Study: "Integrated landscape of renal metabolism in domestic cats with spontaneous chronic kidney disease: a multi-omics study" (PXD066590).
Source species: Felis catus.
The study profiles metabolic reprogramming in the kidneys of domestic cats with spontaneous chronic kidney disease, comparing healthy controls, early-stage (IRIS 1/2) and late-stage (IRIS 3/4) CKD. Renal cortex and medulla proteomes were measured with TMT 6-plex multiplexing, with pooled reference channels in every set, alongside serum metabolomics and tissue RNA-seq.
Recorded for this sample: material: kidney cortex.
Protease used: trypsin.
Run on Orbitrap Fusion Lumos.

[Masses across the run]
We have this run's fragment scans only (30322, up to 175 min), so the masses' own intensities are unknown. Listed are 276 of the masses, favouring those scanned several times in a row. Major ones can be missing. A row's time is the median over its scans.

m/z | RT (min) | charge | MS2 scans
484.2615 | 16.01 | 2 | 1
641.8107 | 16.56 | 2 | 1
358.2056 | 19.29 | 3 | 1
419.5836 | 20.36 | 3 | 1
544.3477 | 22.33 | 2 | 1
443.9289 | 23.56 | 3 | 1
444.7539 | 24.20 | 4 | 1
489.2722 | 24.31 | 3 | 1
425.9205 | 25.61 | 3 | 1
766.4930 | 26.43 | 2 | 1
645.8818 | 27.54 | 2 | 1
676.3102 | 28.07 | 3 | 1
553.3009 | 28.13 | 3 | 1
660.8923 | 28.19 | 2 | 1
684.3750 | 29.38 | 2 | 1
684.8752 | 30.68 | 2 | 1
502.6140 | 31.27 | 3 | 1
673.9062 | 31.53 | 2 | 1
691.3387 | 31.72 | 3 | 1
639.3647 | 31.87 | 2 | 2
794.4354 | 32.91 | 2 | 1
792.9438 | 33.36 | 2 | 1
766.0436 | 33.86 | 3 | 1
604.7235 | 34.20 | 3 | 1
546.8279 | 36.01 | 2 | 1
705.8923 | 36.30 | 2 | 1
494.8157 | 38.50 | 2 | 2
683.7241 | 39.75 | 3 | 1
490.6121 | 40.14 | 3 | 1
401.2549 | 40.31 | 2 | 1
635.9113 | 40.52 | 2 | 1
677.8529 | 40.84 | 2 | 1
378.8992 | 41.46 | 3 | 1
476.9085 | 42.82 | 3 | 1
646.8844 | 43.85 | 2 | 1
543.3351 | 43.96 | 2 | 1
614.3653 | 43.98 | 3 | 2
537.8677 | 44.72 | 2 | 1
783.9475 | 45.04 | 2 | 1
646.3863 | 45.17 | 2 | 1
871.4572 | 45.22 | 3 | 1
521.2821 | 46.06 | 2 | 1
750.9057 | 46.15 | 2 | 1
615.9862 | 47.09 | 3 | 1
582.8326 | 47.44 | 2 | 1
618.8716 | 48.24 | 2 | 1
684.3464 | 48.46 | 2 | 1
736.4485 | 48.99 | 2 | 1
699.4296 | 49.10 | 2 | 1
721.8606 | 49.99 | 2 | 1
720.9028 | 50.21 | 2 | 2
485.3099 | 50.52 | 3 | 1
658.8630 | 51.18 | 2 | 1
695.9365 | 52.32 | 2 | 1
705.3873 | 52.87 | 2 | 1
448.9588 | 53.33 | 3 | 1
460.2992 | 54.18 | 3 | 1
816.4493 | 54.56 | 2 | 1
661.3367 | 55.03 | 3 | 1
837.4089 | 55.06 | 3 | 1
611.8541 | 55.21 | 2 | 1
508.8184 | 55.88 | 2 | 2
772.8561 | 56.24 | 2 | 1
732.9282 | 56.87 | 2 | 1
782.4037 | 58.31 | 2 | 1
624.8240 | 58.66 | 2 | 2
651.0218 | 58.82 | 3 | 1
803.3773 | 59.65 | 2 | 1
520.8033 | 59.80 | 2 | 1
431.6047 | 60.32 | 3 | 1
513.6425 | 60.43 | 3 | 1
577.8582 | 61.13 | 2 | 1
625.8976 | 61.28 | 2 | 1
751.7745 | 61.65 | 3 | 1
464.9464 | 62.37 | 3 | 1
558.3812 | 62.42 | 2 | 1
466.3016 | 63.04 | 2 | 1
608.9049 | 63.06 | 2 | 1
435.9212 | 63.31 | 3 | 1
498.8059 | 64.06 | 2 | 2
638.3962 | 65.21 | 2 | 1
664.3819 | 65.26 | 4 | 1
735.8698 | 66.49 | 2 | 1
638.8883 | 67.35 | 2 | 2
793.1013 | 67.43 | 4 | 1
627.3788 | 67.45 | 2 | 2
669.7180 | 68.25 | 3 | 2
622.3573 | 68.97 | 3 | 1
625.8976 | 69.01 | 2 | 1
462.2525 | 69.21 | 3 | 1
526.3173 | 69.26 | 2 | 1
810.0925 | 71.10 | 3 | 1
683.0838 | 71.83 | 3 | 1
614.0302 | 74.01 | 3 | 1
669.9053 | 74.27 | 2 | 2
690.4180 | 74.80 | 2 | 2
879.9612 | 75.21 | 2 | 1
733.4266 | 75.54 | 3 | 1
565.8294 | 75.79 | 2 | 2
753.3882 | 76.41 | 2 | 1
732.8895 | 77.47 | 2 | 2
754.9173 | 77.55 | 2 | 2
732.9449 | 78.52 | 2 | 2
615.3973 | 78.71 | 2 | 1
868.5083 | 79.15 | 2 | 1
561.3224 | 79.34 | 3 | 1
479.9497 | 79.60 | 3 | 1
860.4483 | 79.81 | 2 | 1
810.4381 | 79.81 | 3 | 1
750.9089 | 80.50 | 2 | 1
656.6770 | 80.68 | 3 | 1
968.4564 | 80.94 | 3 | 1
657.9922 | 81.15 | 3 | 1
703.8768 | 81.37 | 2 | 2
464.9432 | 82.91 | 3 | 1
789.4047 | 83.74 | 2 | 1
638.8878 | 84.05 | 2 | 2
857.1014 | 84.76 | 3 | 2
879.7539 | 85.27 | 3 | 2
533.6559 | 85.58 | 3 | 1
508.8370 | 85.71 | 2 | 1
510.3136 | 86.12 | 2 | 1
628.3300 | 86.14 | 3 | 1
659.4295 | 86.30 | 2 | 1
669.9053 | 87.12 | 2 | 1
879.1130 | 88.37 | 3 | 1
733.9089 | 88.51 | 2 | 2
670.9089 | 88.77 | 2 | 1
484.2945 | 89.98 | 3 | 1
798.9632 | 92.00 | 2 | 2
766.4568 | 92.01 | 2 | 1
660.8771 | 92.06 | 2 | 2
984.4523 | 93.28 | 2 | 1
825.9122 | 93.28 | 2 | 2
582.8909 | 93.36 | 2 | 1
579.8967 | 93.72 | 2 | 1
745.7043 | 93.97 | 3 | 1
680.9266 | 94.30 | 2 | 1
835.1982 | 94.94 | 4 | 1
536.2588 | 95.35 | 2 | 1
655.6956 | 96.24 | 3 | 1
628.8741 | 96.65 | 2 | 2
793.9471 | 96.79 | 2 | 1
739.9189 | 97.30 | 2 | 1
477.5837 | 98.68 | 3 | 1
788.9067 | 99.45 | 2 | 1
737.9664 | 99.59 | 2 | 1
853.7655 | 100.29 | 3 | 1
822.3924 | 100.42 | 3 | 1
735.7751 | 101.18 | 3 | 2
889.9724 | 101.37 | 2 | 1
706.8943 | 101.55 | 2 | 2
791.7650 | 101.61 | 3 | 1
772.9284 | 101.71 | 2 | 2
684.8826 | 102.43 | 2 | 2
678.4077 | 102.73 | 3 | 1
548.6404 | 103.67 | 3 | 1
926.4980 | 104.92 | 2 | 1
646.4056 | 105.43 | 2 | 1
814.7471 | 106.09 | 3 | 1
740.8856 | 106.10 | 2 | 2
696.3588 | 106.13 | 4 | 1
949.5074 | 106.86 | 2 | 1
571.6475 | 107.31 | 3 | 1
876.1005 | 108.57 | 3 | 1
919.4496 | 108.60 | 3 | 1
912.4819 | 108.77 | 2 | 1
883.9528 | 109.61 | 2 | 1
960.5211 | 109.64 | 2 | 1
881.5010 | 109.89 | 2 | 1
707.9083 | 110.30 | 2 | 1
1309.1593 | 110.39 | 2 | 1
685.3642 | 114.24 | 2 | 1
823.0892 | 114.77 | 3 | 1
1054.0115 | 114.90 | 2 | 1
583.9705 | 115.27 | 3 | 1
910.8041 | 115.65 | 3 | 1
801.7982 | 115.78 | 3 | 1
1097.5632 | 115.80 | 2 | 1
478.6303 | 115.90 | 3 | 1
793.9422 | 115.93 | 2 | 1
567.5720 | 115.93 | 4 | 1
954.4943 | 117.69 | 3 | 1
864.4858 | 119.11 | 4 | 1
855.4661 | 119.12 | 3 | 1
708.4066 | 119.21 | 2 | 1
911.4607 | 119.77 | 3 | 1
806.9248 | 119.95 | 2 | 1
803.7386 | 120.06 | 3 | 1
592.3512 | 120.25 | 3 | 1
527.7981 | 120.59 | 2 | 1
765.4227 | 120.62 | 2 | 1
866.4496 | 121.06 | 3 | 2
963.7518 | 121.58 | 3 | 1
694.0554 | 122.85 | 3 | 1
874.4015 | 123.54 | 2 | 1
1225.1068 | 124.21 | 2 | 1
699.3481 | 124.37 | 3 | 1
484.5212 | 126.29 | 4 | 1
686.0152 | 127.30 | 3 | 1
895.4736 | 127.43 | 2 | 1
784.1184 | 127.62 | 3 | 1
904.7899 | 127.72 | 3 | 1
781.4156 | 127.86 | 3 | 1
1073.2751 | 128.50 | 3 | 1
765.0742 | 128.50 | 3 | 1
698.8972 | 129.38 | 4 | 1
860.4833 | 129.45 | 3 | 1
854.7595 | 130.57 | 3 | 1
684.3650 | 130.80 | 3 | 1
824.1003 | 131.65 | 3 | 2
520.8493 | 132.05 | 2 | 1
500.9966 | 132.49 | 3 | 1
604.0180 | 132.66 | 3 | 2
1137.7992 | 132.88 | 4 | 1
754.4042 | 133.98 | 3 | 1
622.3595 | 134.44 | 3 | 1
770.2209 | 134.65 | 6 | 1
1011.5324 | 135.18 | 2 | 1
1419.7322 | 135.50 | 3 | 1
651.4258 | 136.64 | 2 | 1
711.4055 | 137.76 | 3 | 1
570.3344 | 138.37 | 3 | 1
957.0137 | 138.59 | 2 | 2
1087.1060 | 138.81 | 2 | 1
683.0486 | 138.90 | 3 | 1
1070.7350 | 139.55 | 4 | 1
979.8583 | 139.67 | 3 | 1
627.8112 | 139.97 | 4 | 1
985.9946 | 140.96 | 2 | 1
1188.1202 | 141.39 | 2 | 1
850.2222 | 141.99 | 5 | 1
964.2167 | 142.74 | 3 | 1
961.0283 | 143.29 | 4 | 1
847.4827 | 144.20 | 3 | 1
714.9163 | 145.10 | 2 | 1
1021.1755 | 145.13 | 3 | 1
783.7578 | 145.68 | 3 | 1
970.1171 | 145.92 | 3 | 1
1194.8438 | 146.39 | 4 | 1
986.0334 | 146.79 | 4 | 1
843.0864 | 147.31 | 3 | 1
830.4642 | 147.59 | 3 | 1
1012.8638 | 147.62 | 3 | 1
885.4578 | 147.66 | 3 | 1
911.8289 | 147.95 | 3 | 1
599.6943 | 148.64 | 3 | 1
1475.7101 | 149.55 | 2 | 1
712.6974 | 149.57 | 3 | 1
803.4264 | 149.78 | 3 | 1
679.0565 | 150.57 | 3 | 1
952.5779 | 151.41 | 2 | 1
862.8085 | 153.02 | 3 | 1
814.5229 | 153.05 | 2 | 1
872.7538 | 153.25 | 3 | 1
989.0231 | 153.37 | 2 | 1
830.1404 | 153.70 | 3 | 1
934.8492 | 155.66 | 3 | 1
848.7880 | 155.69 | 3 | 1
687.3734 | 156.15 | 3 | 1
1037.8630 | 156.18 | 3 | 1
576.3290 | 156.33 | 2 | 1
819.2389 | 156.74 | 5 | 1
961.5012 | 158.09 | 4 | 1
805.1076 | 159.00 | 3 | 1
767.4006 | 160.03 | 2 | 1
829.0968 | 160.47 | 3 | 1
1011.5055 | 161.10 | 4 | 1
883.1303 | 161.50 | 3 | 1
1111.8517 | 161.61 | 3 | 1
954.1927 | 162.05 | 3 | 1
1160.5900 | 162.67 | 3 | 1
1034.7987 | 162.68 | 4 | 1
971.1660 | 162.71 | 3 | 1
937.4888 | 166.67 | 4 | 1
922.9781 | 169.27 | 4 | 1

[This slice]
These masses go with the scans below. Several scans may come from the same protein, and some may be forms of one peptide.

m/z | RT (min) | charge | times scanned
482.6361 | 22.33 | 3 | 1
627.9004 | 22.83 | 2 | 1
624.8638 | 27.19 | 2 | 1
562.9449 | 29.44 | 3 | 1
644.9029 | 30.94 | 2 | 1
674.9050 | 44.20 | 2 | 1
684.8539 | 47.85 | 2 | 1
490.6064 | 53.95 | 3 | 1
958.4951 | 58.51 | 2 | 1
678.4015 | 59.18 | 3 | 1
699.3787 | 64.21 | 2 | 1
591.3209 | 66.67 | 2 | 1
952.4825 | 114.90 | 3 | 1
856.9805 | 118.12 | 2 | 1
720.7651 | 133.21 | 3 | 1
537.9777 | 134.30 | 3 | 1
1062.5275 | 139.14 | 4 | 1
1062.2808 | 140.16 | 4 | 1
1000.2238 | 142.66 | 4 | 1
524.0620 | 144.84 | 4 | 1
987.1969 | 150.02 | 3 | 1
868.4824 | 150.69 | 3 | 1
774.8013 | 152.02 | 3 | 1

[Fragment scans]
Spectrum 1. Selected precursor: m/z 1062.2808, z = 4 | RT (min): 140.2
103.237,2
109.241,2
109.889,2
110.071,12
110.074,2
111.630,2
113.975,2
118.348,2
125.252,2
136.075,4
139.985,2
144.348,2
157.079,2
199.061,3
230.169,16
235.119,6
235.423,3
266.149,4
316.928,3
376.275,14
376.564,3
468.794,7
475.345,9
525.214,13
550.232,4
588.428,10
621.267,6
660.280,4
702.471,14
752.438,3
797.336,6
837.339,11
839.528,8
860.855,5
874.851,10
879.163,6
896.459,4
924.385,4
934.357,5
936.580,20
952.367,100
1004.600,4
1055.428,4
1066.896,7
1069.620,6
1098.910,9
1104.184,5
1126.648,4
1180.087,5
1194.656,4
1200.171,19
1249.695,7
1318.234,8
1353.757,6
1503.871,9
Candidate peptides:
  (+229.16)-C(+57.02)C(+57.02)ATDDPPAC(+57.02)YAHVFDEFK(+229.16)PLVEEPHNLVK(+229.16) (prob. 0.99)
Annotated peaks: 376.275 = y1 | 475.345 = y2 | 588.428 = y3 | 702.471 = y4 | 839.528 = y5 | 936.580 = y6 | 468.794 = y6++ | 1194.656 = y8 | 1503.871 = y11 | 752.438 = y11++ | 1004.600 = y13++ | 1126.648 = y15++ | 1200.171 = y16++ | 1249.695 = y17++ | 1318.234 = y18++ | 879.163 = y18+++ | 1353.757 = y19++ | 1098.910 = y24+++ | 550.232 = b2 | 621.267 = b3 | 837.339 = b5 | 952.367 = b6 | 874.851 = b13++ | 924.385 = b14++ | 1055.428 = b16++ | 1104.184 = b24+++ | 934.357 = b6-H2O | 235.119 = internal PH | 266.149 = internal PPA | 660.280 = internal PPAC(+57.02)YA | 110.071 = imm. H | 136.075 = imm. Y | 230.169 = intact tag

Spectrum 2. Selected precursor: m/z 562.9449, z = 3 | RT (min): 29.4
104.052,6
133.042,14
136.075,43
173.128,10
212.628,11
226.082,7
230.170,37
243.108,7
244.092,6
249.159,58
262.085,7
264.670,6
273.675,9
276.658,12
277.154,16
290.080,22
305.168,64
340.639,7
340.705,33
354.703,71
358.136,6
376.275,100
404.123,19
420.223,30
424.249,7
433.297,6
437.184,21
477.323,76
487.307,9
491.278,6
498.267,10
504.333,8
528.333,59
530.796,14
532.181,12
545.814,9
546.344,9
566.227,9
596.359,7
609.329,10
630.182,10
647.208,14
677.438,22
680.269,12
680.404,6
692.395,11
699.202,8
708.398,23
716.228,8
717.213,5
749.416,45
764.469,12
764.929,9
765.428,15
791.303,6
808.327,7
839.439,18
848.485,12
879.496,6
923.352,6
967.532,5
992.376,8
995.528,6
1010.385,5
Candidate peptides:
  YIC(+57.02)ENQDSISTK(+229.16) (prob. 0.99)
Annotated peaks: 376.275 = y1 | 477.323 = y2 | 677.438 = y4 | 764.469 = y5 | 879.496 = y6 | 277.154 = b2 | 437.184 = b3 | 566.227 = b4 | 680.269 = b5 | 808.327 = b6 | 923.352 = b7 | 1010.385 = b8 | 546.344 = y3-H2O | 273.675 = y3-H2O++ | 791.303 = b6-NH3 | 992.376 = b8-H2O | 249.159 = a2 | 358.136 = internal NQD | 404.123 = internal C(+57.02)EN | 532.181 = internal C(+57.02)ENQ | 133.042 = imm. C(cam) | 136.075 = imm. Y | 230.170 = intact tag

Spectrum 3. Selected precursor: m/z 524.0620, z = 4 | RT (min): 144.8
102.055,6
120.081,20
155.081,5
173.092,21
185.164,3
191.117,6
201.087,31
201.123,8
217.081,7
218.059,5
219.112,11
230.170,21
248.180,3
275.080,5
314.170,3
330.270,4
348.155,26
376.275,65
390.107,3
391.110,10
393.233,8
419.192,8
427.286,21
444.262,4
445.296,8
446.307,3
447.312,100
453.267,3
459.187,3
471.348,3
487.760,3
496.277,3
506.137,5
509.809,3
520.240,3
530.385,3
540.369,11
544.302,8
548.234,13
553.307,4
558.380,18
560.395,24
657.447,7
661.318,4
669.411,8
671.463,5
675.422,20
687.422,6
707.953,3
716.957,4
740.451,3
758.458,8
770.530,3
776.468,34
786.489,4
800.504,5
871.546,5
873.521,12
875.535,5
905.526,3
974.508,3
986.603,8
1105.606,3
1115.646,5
Candidate peptides:
  AEFAEISK(+229.16)LVTDLAK(+229.16) (prob. 0.99)
Annotated peaks: 376.275 = y1 | 447.312 = y2 | 560.395 = y3 | 675.422 = y4 | 776.468 = y5 | 875.535 = y6 | 716.957 = y9++ | 201.087 = b2 | 348.155 = b3 | 419.192 = b4 | 548.234 = b5 | 661.318 = b6 | 1105.606 = b8 | 553.307 = b8++ | 758.458 = y5-H2O | 707.953 = y9-H2O++ | 544.302 = b8-H2O++ | 173.092 = a2 | 520.240 = a5 | 191.117 = internal FA-CO | 201.123 = internal IS | 217.081 = internal TD | 219.112 = internal FA | 314.170 = internal AEI | 427.286 = internal SK(+229.16)-H2O | 445.296 = internal SK(+229.16) | 471.348 = internal K(+229.16)L | 540.369 = internal ISK(+229.16)-H2O | 558.380 = internal ISK(+229.16) | 657.447 = internal SK(+229.16)LV | 671.463 = internal ISK(+229.16)L | 687.422 = internal EISK(+229.16) | 102.055 = imm. E | 120.081 = imm. F | 230.170 = intact tag | 446.307 = internal SK(+229.16) isotope

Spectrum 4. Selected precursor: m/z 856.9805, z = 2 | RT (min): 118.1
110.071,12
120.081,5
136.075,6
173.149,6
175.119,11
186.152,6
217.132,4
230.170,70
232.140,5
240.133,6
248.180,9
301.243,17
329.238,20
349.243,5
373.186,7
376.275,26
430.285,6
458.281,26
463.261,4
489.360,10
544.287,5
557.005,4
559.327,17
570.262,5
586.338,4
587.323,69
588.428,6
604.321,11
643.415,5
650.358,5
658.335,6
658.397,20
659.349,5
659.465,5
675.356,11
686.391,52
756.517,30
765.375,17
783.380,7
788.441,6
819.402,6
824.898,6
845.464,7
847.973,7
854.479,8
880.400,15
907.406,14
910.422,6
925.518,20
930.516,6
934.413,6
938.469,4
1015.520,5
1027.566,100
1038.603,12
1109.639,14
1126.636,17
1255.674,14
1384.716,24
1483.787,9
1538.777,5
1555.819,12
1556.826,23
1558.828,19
Candidate peptides:
  (+229.16)-VEEVPAAIAPFQGR (prob. 0.99)
Annotated peaks: 175.119 = y1 | 232.140 = y2 | 604.321 = y5 | 675.356 = y6 | 788.441 = y7 | 930.516 = y9 | 1027.566 = y10 | 1126.636 = y11 | 1255.674 = y12 | 1384.716 = y13 | 329.238 = b1 | 458.281 = b2 | 587.323 = b3 | 686.391 = b4 | 854.479 = b6 | 925.518 = b7 | 1038.603 = b8 | 1109.639 = b9 | 658.335 = y6-NH3 | 301.243 = a1 | 430.285 = a2 | 559.327 = a3 | 658.397 = a4 | 847.973 = precursor-H2O++ | 240.133 = internal PAA | 373.186 = internal PFQ | 120.081 = imm. F | 230.170 = intact tag | 659.349 = y6-NH3 isotope

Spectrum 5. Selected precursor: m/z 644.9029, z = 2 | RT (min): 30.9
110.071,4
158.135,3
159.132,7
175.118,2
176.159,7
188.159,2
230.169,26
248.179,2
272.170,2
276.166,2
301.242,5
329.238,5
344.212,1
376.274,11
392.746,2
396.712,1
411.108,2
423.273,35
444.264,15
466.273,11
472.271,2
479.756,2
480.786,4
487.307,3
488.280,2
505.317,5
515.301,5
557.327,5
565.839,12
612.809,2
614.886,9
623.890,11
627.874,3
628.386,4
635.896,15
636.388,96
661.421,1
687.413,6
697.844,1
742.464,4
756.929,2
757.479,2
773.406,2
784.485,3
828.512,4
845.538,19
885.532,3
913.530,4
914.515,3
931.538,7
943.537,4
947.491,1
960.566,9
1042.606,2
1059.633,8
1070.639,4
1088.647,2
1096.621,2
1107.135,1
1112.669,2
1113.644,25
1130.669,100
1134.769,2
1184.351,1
Candidate peptides:
  (+229.16)-VDALREK(+229.16) (prob. 0.99)
Annotated peaks: 376.274 = y1 | 505.317 = y2 | 661.421 = y3 | 845.538 = y5 | 423.273 = y5++ | 960.566 = y6 | 480.786 = y6++ | 329.238 = b1 | 444.264 = b2 | 515.301 = b3 | 628.386 = b4 | 784.485 = b5 | 392.746 = b5++ | 913.530 = b6 | 757.479 = y4-NH3 | 828.512 = y5-NH3 | 943.537 = y6-NH3 | 472.271 = y6-NH3++ | 301.242 = a1 | 487.307 = a3 | 885.532 = a6 | 635.896 = precursor-H2O++ | 636.388 = precursor-NH3++ | 230.169 = intact tag

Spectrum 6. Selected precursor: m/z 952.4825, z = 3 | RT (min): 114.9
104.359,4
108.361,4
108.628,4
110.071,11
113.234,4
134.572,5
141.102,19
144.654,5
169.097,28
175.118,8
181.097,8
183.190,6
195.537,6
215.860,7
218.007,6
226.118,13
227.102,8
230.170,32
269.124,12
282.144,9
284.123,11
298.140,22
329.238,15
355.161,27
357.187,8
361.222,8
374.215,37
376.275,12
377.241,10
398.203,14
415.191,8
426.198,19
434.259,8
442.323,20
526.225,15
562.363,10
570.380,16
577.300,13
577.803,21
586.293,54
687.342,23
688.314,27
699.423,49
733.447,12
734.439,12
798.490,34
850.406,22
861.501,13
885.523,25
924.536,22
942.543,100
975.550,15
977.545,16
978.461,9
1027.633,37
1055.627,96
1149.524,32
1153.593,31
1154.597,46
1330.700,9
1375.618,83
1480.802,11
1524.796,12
Candidate peptides:
  (+229.16)-VIQEVSGLPAEGAPEGNQYTPDAQR (prob. 0.99)
Annotated peaks: 175.118 = y1 | 374.215 = y3 | 586.293 = y5 | 687.342 = y6 | 850.406 = y7 | 978.461 = y8 | 1149.524 = y10 | 1375.618 = y12 | 688.314 = y12++ | 329.238 = b1 | 442.323 = b2 | 570.380 = b3 | 699.423 = b4 | 798.490 = b5 | 885.523 = b6 | 942.543 = b7 | 1055.627 = b8 | 357.187 = y3-NH3 | 924.536 = b7-H2O | 1027.633 = a8 | 141.102 = internal PA-CO | 169.097 = internal PA | 226.118 = internal GAP | 227.102 = internal PE | 284.123 = internal PEG | 298.140 = internal PAE | 355.161 = internal PAEG | 426.198 = internal PAEGA | 526.225 = internal PEGNQ | 230.170 = intact tag

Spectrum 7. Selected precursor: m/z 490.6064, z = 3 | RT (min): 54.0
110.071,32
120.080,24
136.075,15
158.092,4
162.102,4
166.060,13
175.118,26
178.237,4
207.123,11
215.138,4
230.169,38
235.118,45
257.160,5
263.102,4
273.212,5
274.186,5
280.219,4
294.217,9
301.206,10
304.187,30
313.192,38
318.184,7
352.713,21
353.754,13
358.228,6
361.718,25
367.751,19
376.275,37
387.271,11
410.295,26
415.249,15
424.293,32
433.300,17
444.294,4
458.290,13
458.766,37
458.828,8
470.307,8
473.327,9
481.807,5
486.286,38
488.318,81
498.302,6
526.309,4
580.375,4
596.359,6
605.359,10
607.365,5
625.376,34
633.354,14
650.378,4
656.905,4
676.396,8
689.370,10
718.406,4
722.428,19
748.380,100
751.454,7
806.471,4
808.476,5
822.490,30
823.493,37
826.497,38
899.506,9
Candidate peptides:
  (+229.16)-AGGAFDPHTLVR (prob. 0.99)
Annotated peaks: 175.118 = y1 | 274.186 = y2 | 387.271 = y3 | 488.318 = y4 | 625.376 = y5 | 313.192 = y5++ | 722.428 = y6 | 361.718 = y6++ | 301.206 = b1 | 358.228 = b2 | 415.249 = b3 | 486.286 = b4 | 633.354 = b5 | 748.380 = b6 | 158.092 = y1-NH3 | 257.160 = y2-NH3 | 470.307 = y4-H2O | 607.365 = y5-H2O | 304.187 = y5-H2O++ | 352.713 = y6-H2O++ | 273.212 = a1 | 458.290 = a4 | 605.359 = a5 | 207.123 = internal PH-CO | 215.138 = internal TL | 235.118 = internal PH | 263.102 = internal FD | 110.071 = imm. H | 120.080 = imm. F | 230.169 = intact tag

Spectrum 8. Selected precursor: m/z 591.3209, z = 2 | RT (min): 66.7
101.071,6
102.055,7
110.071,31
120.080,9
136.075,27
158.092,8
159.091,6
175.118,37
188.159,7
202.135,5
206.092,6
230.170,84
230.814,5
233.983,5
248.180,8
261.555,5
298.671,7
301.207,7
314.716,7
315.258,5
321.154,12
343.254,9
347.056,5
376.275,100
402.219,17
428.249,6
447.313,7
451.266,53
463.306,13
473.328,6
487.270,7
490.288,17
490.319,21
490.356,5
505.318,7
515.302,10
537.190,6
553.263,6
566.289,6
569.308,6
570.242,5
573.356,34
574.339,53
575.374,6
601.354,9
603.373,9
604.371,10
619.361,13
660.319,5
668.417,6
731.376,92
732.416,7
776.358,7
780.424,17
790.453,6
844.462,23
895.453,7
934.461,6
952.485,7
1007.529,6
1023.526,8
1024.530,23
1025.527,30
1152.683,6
Candidate peptides:
  (+229.16)-GDLTDIYR (prob. 0.99)
Annotated peaks: 175.118 = y1 | 451.266 = y3 | 566.289 = y4 | 780.424 = y6 | 895.453 = y7 | 402.219 = b2 | 515.302 = b3 | 731.376 = b5 | 844.462 = b6 | 1007.529 = b7 | 158.092 = y1-NH3 | 321.154 = y2-NH3 | 136.075 = imm. Y | 230.170 = intact tag

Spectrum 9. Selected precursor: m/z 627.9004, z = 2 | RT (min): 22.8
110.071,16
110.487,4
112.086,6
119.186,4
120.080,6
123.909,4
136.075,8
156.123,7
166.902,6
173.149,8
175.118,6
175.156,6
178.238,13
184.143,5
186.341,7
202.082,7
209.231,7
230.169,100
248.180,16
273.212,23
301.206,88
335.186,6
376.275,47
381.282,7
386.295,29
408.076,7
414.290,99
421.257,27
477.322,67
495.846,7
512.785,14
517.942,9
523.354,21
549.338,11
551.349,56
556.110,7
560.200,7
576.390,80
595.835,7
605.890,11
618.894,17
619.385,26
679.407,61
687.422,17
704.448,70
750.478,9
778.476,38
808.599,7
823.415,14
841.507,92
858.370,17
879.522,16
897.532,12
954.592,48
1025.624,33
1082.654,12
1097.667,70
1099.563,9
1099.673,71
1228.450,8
Candidate peptides:
  (+229.16)-AIHQVTK(+229.16) (prob. 0.99)
Annotated peaks: 376.275 = y1 | 477.322 = y2 | 576.390 = y3 | 704.448 = y4 | 841.507 = y5 | 421.257 = y5++ | 954.592 = y6 | 301.206 = b1 | 414.290 = b2 | 551.349 = b3 | 679.407 = b4 | 778.476 = b5 | 879.522 = b6 | 687.422 = y4-NH3 | 273.212 = a1 | 386.295 = a2 | 523.354 = a3 | 750.478 = a5 | 618.894 = precursor-H2O++ | 619.385 = precursor-NH3++ | 110.071 = imm. H | 230.169 = intact tag

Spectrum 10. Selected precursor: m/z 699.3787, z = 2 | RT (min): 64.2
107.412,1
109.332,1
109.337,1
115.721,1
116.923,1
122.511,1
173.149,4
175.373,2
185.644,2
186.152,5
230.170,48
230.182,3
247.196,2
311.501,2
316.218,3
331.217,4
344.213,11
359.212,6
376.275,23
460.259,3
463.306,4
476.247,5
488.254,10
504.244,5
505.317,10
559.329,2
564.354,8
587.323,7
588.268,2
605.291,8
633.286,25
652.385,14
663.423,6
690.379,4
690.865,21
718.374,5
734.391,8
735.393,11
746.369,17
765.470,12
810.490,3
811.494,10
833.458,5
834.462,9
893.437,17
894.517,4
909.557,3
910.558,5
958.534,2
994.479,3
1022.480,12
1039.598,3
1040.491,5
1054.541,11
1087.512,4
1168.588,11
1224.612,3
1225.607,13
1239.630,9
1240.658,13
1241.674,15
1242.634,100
Candidate peptides:
  (+229.16)-NC(+57.02)ELFEK(+229.16) (prob. 0.99)
Annotated peaks: 376.275 = y1 | 505.317 = y2 | 652.385 = y3 | 765.470 = y4 | 894.517 = y5 | 1054.541 = y6 | 344.213 = b1 | 504.244 = b2 | 633.286 = b3 | 746.369 = b4 | 893.437 = b5 | 1022.480 = b6 | 316.218 = a1 | 476.247 = a2 | 605.291 = a3 | 718.374 = a4 | 994.479 = a6 | 690.379 = precursor-H2O++ | 690.865 = precursor-NH3++ | 230.170 = intact tag

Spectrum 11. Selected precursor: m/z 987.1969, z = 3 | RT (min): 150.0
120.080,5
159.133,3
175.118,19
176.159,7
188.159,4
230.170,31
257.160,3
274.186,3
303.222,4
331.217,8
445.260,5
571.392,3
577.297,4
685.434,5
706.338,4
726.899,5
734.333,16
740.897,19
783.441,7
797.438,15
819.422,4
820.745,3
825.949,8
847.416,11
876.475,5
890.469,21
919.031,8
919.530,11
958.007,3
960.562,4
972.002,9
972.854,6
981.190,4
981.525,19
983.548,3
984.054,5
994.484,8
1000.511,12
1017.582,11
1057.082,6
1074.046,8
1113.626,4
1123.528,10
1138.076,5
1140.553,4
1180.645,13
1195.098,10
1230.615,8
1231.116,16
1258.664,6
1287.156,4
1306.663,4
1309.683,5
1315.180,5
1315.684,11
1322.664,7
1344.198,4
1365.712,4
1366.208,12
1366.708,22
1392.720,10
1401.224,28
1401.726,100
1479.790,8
Candidate peptides:
  (+229.16)-TNC(+57.02)ELFEK(+229.16)LGEYGFQNALLVR (prob. 0.99)
Annotated peaks: 175.118 = y1 | 274.186 = y2 | 571.392 = y5 | 685.434 = y6 | 960.562 = y8 | 1017.582 = y9 | 1180.645 = y10 | 1309.683 = y11 | 1366.708 = y12 | 1479.790 = y13 | 919.031 = y14++ | 983.548 = y15++ | 1057.082 = y16++ | 1113.626 = y17++ | 1315.180 = y20++ | 331.217 = b1 | 445.260 = b2 | 734.333 = b4 | 847.416 = b5 | 994.484 = b6 | 1123.528 = b7 | 740.897 = b8++ | 797.438 = b9++ | 825.949 = b10++ | 890.469 = b11++ | 972.002 = b12++ | 1000.511 = b13++ | 1074.046 = b14++ | 1138.076 = b15++ | 1195.098 = b16++ | 1230.615 = b17++ | 1287.156 = b18++ | 257.160 = y2-NH3 | 1306.663 = y20-NH3++ | 303.222 = a1 | 577.297 = a3 | 706.338 = a4 | 819.422 = a5 | 981.190 = precursor-H2O+++ | 981.525 = precursor-NH3+++ | 120.080 = imm. F | 230.170 = intact tag | 919.530 = y14++ isotope | 984.054 = y15++ isotope | 1231.116 = b17++ isotope | 1315.684 = y20++ isotope

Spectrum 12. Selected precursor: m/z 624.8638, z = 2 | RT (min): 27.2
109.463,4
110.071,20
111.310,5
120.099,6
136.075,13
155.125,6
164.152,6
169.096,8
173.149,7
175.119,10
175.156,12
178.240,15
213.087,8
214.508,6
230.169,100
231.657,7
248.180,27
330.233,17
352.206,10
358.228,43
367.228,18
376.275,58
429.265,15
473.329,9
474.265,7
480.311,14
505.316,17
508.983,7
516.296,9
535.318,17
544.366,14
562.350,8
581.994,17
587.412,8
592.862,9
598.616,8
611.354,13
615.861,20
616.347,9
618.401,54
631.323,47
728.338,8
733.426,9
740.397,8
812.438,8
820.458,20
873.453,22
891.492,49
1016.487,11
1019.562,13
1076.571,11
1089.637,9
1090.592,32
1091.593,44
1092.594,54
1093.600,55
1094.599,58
Candidate peptides:
  (+229.16)-QASDLEK(+229.16) (prob. 0.99)
Annotated peaks: 376.275 = y1 | 505.316 = y2 | 618.401 = y3 | 733.426 = y4 | 820.458 = y5 | 891.492 = y6 | 358.228 = b1 | 429.265 = b2 | 516.296 = b3 | 631.323 = b4 | 873.453 = b6 | 330.233 = a1 | 615.861 = precursor-H2O++ | 616.347 = precursor-NH3++ | 230.169 = intact tag

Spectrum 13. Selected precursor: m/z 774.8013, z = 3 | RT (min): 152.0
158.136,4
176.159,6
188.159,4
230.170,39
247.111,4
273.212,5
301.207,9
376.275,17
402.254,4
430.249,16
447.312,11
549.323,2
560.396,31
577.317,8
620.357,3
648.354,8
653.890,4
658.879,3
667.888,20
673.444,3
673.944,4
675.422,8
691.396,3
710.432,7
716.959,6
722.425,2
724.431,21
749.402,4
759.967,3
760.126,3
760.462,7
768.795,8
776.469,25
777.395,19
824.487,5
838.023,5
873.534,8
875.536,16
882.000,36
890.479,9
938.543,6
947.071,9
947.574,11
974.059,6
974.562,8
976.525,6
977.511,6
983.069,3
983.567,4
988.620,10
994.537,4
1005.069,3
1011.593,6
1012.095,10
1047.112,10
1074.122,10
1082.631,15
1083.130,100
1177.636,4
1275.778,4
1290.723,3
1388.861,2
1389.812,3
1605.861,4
Compared with scan 3, the neutral mass is about 229.16 Da heavier. Recurring here: scan 3's y1, y2, y3, y4, y5, y6 and y9++. Shifted by that mass: scan 3's b2 to 430.249, b3 to 577.317, b4 to 648.354, b5 to 777.395, b6 to 890.479.
Candidate peptides:
  (+229.16)-AEFAEISK(+229.16)LVTDLAK(+229.16) (prob. 0.99)
Annotated peaks: 376.275 = y1 | 447.312 = y2 | 560.396 = y3 | 675.422 = y4 | 776.469 = y5 | 875.536 = y6 | 988.620 = y7 | 673.444 = y8++ | 716.959 = y9++ | 838.023 = y11++ | 873.534 = y12++ | 947.071 = y13++ | 1011.593 = y14++ | 301.207 = b1 | 430.249 = b2 | 577.317 = b3 | 648.354 = b4 | 777.395 = b5 | 890.479 = b6 | 977.511 = b7 | 667.888 = b8++ | 724.431 = b9++ | 824.487 = b11++ | 882.000 = b12++ | 938.543 = b13++ | 974.059 = b14++ | 658.879 = b8-H2O++ | 273.212 = a1 | 402.254 = a2 | 549.323 = a3 | 620.357 = a4 | 749.402 = a5 | 768.795 = precursor-H2O+++ | 230.170 = intact tag | 673.944 = y8++ isotope | 947.574 = y13++ isotope | 974.562 = b14++ isotope | 1012.095 = y14++ isotope

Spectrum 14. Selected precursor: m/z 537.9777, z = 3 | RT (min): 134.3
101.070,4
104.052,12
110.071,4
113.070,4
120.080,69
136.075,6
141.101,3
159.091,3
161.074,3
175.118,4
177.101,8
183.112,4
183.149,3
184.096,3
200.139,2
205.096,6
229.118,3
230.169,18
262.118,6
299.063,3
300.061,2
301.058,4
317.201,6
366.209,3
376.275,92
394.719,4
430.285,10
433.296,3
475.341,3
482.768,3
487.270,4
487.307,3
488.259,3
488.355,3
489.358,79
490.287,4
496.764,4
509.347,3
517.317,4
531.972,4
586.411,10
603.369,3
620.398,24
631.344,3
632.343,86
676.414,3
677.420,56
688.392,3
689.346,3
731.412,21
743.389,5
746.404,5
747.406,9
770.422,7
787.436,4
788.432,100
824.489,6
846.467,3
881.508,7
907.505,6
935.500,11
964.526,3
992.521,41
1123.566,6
Candidate peptides:
  (+229.16)-SISDVGFGMLK(+229.16) (prob. 0.99)
Annotated peaks: 376.275 = y1 | 489.358 = y2 | 620.398 = y3 | 677.420 = y4 | 824.489 = y5 | 881.508 = y6 | 317.201 = b1 | 430.285 = b2 | 517.317 = b3 | 632.343 = b4 | 731.412 = b5 | 788.432 = b6 | 935.500 = b7 | 992.521 = b8 | 1123.566 = b9 | 603.369 = y3-NH3 | 770.422 = b6-H2O | 907.505 = a7 | 964.526 = a8 | 531.972 = precursor-H2O+++ | 177.101 = internal GF-CO | 205.096 = internal GF | 262.118 = internal GFG | 104.052 = imm. M | 120.080 = imm. F | 230.169 = intact tag

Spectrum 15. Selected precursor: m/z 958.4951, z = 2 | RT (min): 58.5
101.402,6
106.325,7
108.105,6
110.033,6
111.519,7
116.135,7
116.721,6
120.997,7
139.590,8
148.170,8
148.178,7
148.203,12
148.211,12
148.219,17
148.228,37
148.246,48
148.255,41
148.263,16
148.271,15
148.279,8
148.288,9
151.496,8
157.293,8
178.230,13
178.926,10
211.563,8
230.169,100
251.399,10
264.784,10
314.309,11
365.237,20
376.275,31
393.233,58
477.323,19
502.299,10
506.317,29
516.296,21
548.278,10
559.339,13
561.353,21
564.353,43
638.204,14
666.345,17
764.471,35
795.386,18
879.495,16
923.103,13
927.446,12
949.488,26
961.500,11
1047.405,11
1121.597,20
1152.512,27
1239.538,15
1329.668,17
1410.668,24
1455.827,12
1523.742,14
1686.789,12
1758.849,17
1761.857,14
Against scan 2, this peptide measures about 229.16 Da heavier. The peaks in common include that scan's y1, y2, y5 and y6. Moved by the same mass: that scan's b2 to 506.317, b3 to 666.345, b4 to 795.386, b7 to 1152.512, b8 to 1239.538.
Candidate peptides:
  (+229.16)-YIC(+57.02)ENQDSISTK(+229.16) (prob. 0.99)
Annotated peaks: 376.275 = y1 | 477.323 = y2 | 564.353 = y3 | 764.471 = y5 | 879.495 = y6 | 1121.597 = y8 | 1410.668 = y10 | 1523.742 = y11 | 393.233 = b1 | 506.317 = b2 | 666.345 = b3 | 795.386 = b4 | 1152.512 = b7 | 1239.538 = b8 | 365.237 = a1 | 949.488 = precursor-H2O++ | 230.169 = intact tag

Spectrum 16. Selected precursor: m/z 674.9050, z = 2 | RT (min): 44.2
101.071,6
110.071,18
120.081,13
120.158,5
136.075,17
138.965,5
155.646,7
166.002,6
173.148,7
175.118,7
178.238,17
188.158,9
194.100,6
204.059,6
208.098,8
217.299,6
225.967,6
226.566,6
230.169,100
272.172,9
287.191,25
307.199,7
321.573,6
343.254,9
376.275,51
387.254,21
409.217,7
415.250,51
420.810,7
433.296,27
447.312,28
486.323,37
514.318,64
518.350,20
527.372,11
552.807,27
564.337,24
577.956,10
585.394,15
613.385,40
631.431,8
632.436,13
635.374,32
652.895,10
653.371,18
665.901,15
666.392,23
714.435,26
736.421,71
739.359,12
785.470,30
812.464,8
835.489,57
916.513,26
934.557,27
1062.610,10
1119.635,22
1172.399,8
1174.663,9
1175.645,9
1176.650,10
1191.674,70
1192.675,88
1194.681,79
Candidate peptides:
  (+229.16)-GQVVTAMGK(+229.16) (prob. 0.99)
Annotated peaks: 376.275 = y1 | 433.296 = y2 | 564.337 = y3 | 635.374 = y4 | 736.421 = y5 | 835.489 = y6 | 934.557 = y7 | 1062.610 = y8 | 287.191 = b1 | 415.250 = b2 | 514.318 = b3 | 613.385 = b4 | 714.435 = b5 | 785.470 = b6 | 916.513 = b7 | 387.254 = a2 | 486.323 = a3 | 585.394 = a4 | 665.901 = precursor-H2O++ | 666.392 = precursor-NH3++ | 101.071 = imm. Q | 230.169 = intact tag

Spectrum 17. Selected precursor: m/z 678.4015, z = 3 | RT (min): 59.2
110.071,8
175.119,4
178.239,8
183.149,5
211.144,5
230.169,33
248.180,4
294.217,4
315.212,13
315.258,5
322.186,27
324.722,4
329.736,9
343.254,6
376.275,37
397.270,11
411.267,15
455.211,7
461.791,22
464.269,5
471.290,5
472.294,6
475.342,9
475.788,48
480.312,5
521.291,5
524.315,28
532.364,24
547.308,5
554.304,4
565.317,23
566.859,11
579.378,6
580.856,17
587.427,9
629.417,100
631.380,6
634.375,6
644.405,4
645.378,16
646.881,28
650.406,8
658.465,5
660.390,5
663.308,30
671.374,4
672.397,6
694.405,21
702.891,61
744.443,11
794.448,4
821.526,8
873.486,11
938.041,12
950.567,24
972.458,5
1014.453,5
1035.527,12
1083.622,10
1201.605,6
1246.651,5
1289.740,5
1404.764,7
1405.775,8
Candidate peptides:
  (+229.16)-K(+229.16)AYEPLEDPGVK(+229.16) (prob. 0.99)
Annotated peaks: 376.275 = y1 | 475.342 = y2 | 532.364 = y3 | 629.417 = y4 | 315.212 = y4++ | 744.443 = y5 | 873.486 = y6 | 1083.622 = y8 | 587.427 = b1 | 294.217 = b1++ | 658.465 = b2 | 329.736 = b2++ | 821.526 = b3 | 411.267 = b3++ | 950.567 = b4 | 475.788 = b4++ | 524.315 = b5++ | 580.856 = b6++ | 1289.740 = b7 | 645.378 = b7++ | 1404.764 = b8 | 702.891 = b8++ | 672.397 = precursor-H2O+++ | 183.149 = internal PL-CO | 211.144 = internal PL | 455.211 = internal PLED | 230.169 = intact tag | 1405.775 = b8 isotope

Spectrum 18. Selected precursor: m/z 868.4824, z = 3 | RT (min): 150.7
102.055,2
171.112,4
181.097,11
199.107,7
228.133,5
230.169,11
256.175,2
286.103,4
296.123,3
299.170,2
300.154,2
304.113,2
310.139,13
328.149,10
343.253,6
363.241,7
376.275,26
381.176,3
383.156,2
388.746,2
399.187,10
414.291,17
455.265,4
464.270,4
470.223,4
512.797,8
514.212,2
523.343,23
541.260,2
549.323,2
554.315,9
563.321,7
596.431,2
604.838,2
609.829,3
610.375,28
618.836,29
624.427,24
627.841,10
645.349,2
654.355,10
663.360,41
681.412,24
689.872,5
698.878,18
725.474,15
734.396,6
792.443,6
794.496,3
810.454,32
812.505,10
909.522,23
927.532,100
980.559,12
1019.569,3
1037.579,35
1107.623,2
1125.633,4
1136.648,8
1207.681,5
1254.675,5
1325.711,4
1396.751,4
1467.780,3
Candidate peptides:
  (+229.16)-DEPRGAAALPAATGSPGTRPRVAR (prob. 0.60)
Annotated peaks: 1254.675 = y12 | 627.841 = y12++ | 1325.711 = y13 | 663.360 = y13++ | 1396.751 = y14 | 698.878 = y14++ | 618.836 = y12-H2O++ | 654.355 = y13-H2O++ | 689.872 = y14-H2O++ | 102.055 = imm. E | 230.169 = intact tag

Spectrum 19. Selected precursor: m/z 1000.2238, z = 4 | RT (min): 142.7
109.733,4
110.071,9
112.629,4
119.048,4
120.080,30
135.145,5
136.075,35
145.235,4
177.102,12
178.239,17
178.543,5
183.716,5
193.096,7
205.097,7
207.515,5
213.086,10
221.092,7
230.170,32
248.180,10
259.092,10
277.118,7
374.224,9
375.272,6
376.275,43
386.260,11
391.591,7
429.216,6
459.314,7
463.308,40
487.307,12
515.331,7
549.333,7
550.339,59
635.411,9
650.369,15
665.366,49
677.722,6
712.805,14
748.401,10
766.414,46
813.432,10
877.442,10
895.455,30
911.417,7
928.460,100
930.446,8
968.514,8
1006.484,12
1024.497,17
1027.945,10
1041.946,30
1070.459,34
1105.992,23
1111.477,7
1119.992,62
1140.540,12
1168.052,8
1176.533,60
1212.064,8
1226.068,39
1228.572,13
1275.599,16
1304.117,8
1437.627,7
Candidate peptides:
  (+229.16)-SGIYYDPDC(+57.02)SSENLDHGVLVVGYGFEETDSSK(+229.16) (prob. 0.99)
Annotated peaks: 376.275 = y1 | 463.308 = y2 | 550.339 = y3 | 665.366 = y4 | 766.414 = y5 | 895.455 = y6 | 1024.497 = y7 | 374.224 = b2 | 487.307 = b3 | 650.369 = b4 | 813.432 = b5 | 928.460 = b6 | 1140.540 = b8 | 1041.946 = b16++ | 1070.459 = b17++ | 1119.992 = b18++ | 1176.533 = b19++ | 1226.068 = b20++ | 1275.599 = b21++ | 1304.117 = b22++ | 748.401 = y5-H2O | 877.442 = y6-H2O | 1006.484 = y7-H2O | 1111.477 = b18-NH3++ | 459.314 = a3 | 177.102 = internal GF-CO | 193.096 = internal GY-CO | 205.097 = internal GF | 213.086 = internal DP | 221.092 = internal GY | 259.092 = internal EE | 277.118 = internal FE | 110.071 = imm. H | 120.080 = imm. F | 136.075 = imm. Y | 230.170 = intact tag

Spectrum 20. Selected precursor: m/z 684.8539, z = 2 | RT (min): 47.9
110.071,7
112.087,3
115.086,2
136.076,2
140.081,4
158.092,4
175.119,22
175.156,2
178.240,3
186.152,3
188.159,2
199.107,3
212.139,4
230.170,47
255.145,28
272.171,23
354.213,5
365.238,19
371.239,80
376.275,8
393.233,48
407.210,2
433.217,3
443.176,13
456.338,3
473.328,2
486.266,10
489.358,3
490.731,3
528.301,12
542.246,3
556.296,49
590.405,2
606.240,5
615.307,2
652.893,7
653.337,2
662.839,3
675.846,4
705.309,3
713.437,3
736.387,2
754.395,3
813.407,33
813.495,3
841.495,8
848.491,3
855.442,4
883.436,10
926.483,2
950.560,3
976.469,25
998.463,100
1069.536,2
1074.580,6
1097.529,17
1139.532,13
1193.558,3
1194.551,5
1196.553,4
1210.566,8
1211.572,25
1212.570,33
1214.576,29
Candidate peptides:
  (+229.16)-YYPTEDVPR (prob. 0.99)
Annotated peaks: 175.119 = y1 | 272.171 = y2 | 371.239 = y3 | 486.266 = y4 | 615.307 = y5 | 813.407 = y7 | 407.210 = y7++ | 976.469 = y8 | 393.233 = b1 | 556.296 = b2 | 754.395 = b4 | 883.436 = b5 | 998.463 = b6 | 1097.529 = b7 | 158.092 = y1-NH3 | 255.145 = y2-NH3 | 354.213 = y3-NH3 | 736.387 = b4-H2O | 365.238 = a1 | 528.301 = a2 | 855.442 = a5 | 1069.536 = a7 | 675.846 = precursor-H2O++ | 199.107 = internal PT | 443.176 = internal PTED | 542.246 = internal PTEDV | 112.087 = imm. R-NH3 | 136.076 = imm. Y | 230.170 = intact tag
Looks chimeric with: (+229.16)-LIQEQHPEEETIK(+229.16), 3+, precursor 684.72. Ions: 376.275 = y1 | 456.338 = b2 | 489.358 = y2 | 590.405 = y3 | 713.437 = b4 | 841.495 = b5 | 848.491 = y5 | 1074.580 = y7

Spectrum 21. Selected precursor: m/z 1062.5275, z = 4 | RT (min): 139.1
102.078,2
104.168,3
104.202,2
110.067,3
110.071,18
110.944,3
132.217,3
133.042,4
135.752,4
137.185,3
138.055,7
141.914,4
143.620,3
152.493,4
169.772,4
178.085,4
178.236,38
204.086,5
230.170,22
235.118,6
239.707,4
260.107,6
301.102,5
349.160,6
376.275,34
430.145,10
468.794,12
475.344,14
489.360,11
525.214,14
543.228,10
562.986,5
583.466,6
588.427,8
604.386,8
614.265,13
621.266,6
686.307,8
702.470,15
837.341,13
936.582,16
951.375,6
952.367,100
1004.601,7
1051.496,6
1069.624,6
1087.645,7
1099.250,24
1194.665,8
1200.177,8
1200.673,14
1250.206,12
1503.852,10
Candidate peptides:
  (+229.16)-C(+57.02)C(+57.02)ATDDPPAC(+57.02)YAHVFDEFK(+229.16)PLVEEPHNLVK(+229.16) via the M+1 peak (prob. 0.30)
Annotated peaks: 376.275 = y1 | 475.344 = y2 | 588.427 = y3 | 702.470 = y4 | 936.582 = y6 | 468.794 = y6++ | 1194.665 = y8 | 1004.601 = y13++ | 1200.177 = y16++ | 621.266 = b3 | 837.341 = b5 | 952.367 = b6 | 235.118 = internal PH | 349.160 = internal PHN | 110.071 = imm. H | 133.042 = imm. C(cam) | 230.170 = intact tag | 1200.673 = y16++ isotope

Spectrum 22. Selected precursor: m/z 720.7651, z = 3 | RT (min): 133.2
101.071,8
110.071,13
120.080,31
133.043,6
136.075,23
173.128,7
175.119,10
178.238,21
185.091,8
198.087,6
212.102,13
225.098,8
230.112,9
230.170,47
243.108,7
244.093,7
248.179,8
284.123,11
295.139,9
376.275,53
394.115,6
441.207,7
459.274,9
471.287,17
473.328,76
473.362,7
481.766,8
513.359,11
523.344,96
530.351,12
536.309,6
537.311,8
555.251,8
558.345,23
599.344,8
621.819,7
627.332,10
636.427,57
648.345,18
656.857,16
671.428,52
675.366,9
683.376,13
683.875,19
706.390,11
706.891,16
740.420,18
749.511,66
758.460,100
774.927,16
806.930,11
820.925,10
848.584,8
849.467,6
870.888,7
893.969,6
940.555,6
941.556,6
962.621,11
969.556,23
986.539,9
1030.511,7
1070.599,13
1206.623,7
Candidate peptides:
  (+229.16)-TQVLSPNTQNVLIFK(+229.16) (prob. 0.99)
Annotated peaks: 376.275 = y1 | 523.344 = y2 | 636.427 = y3 | 749.511 = y4 | 848.584 = y5 | 962.621 = y6 | 459.274 = b2 | 558.345 = b3 | 671.428 = b4 | 758.460 = b5 | 969.556 = b7 | 1070.599 = b8 | 530.351 = a3 | 941.556 = a7 | 185.091 = internal SP | 212.102 = internal PN | 230.112 = internal TQ | 243.108 = internal QN | 441.207 = internal PNTQ | 555.251 = internal PNTQN | 101.071 = imm. Q | 120.080 = imm. F | 230.170 = intact tag

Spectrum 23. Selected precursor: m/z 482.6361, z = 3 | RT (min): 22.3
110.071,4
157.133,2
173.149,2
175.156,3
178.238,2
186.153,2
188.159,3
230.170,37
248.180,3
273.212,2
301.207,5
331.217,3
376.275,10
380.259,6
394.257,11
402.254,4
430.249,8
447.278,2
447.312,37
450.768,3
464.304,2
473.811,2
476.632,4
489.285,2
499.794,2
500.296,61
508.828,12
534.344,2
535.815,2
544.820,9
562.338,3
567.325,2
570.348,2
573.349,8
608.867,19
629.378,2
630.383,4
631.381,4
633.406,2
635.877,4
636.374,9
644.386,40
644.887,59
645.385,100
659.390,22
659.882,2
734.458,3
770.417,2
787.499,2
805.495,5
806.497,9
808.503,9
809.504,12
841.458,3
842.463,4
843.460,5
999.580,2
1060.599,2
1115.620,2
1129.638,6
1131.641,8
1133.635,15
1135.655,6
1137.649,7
Candidate peptides:
  (+229.16)-AEK(+229.16)PDAK(+229.16) (prob. 0.99)
Annotated peaks: 376.275 = y1 | 447.312 = y2 | 562.338 = y3 | 659.390 = y4 | 508.828 = y5++ | 573.349 = y6++ | 301.207 = b1 | 430.249 = b2 | 787.499 = b3 | 394.257 = b3++ | 999.580 = b5 | 500.296 = b5++ | 535.815 = b6++ | 273.212 = a1 | 402.254 = a2 | 476.632 = precursor-H2O+++ | 570.348 = internal K(+229.16)PD | 230.170 = intact tag

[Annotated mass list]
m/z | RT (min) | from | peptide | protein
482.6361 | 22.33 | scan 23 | (+229.16)-AEK(+229.16)PDAK(+229.16) | 60S ribosomal protein L6 (A0ABI7Y2M1)
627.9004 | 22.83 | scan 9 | (+229.16)-AIHQVTK(+229.16) | GOT2
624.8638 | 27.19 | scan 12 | (+229.16)-QASDLEK(+229.16) | TALDO1
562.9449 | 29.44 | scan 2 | YIC(+57.02)ENQDSISTK(+229.16) | ALB
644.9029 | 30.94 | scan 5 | (+229.16)-VDALREK(+229.16) | ALB
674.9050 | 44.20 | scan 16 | (+229.16)-GQVVTAMGK(+229.16) | PXN
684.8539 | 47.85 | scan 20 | (+229.16)-YYPTEDVPR | 60S ribosomal protein L6 (A0ABI7Y2M1)
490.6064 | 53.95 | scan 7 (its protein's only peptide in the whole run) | (+229.16)-AGGAFDPHTLVR | SYNGR1 (rests on one peptide)
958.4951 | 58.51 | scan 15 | (+229.16)-YIC(+57.02)ENQDSISTK(+229.16) | ALB
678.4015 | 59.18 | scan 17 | (+229.16)-K(+229.16)AYEPLEDPGVK(+229.16) | TALDO1
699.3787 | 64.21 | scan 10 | (+229.16)-NC(+57.02)ELFEK(+229.16) | ALB
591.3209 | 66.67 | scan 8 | (+229.16)-GDLTDIYR | IFI44
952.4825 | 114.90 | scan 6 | (+229.16)-VIQEVSGLPAEGAPEGNQYTPDAQR | AFAP1L2
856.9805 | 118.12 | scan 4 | (+229.16)-VEEVPAAIAPFQGR | SF3B3
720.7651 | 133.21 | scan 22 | (+229.16)-TQVLSPNTQNVLIFK(+229.16) | GALK2
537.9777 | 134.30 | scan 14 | (+229.16)-SISDVGFGMLK(+229.16) | AGPS
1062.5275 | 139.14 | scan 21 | (+229.16)-C(+57.02)C(+57.02)ATDDPPAC(+57.02)YAHVFDEFK(+229.16)PLVEEPHNLVK(+229.16) via the M+1 peak (only a guess) | ALB, if the peptide is right
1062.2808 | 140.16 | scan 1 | (+229.16)-C(+57.02)C(+57.02)ATDDPPAC(+57.02)YAHVFDEFK(+229.16)PLVEEPHNLVK(+229.16) | ALB
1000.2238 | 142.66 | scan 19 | (+229.16)-SGIYYDPDC(+57.02)SSENLDHGVLVVGYGFEETDSSK(+229.16) | Cathepsin L1 (A0ABI7WP54)
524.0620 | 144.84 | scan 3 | AEFAEISK(+229.16)LVTDLAK(+229.16) | ALB
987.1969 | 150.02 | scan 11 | (+229.16)-TNC(+57.02)ELFEK(+229.16)LGEYGFQNALLVR | ALB
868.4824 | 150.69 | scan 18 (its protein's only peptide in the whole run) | (+229.16)-DEPRGAAALPAATGSPGTRPRVAR (uncertain) | FOXP4, if the peptide is right (rests on one peptide)
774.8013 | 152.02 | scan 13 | (+229.16)-AEFAEISK(+229.16)LVTDLAK(+229.16) | ALB

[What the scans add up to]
- Scans 1, 2, 3, 5, 10, 11, 13 and 15: 6 peptides of Albumin (ALB, P49064). These scans cover residues 206-212, 250-264, 287-298 and 384-434 of its 608 residues. Scan 21 may belong here too.
- Scans 12 and 17: 2 peptides of Transaldolase (TALDO1, A0ABI7W701). These scans cover residues 231-242 and 307-313 of its 364 residues.
- Scans 20 and 23: 2 peptides of 60S ribosomal protein L6 (A0ABI7Y2M1). These scans cover residues 31-37 and 140-148 of its 313 residues.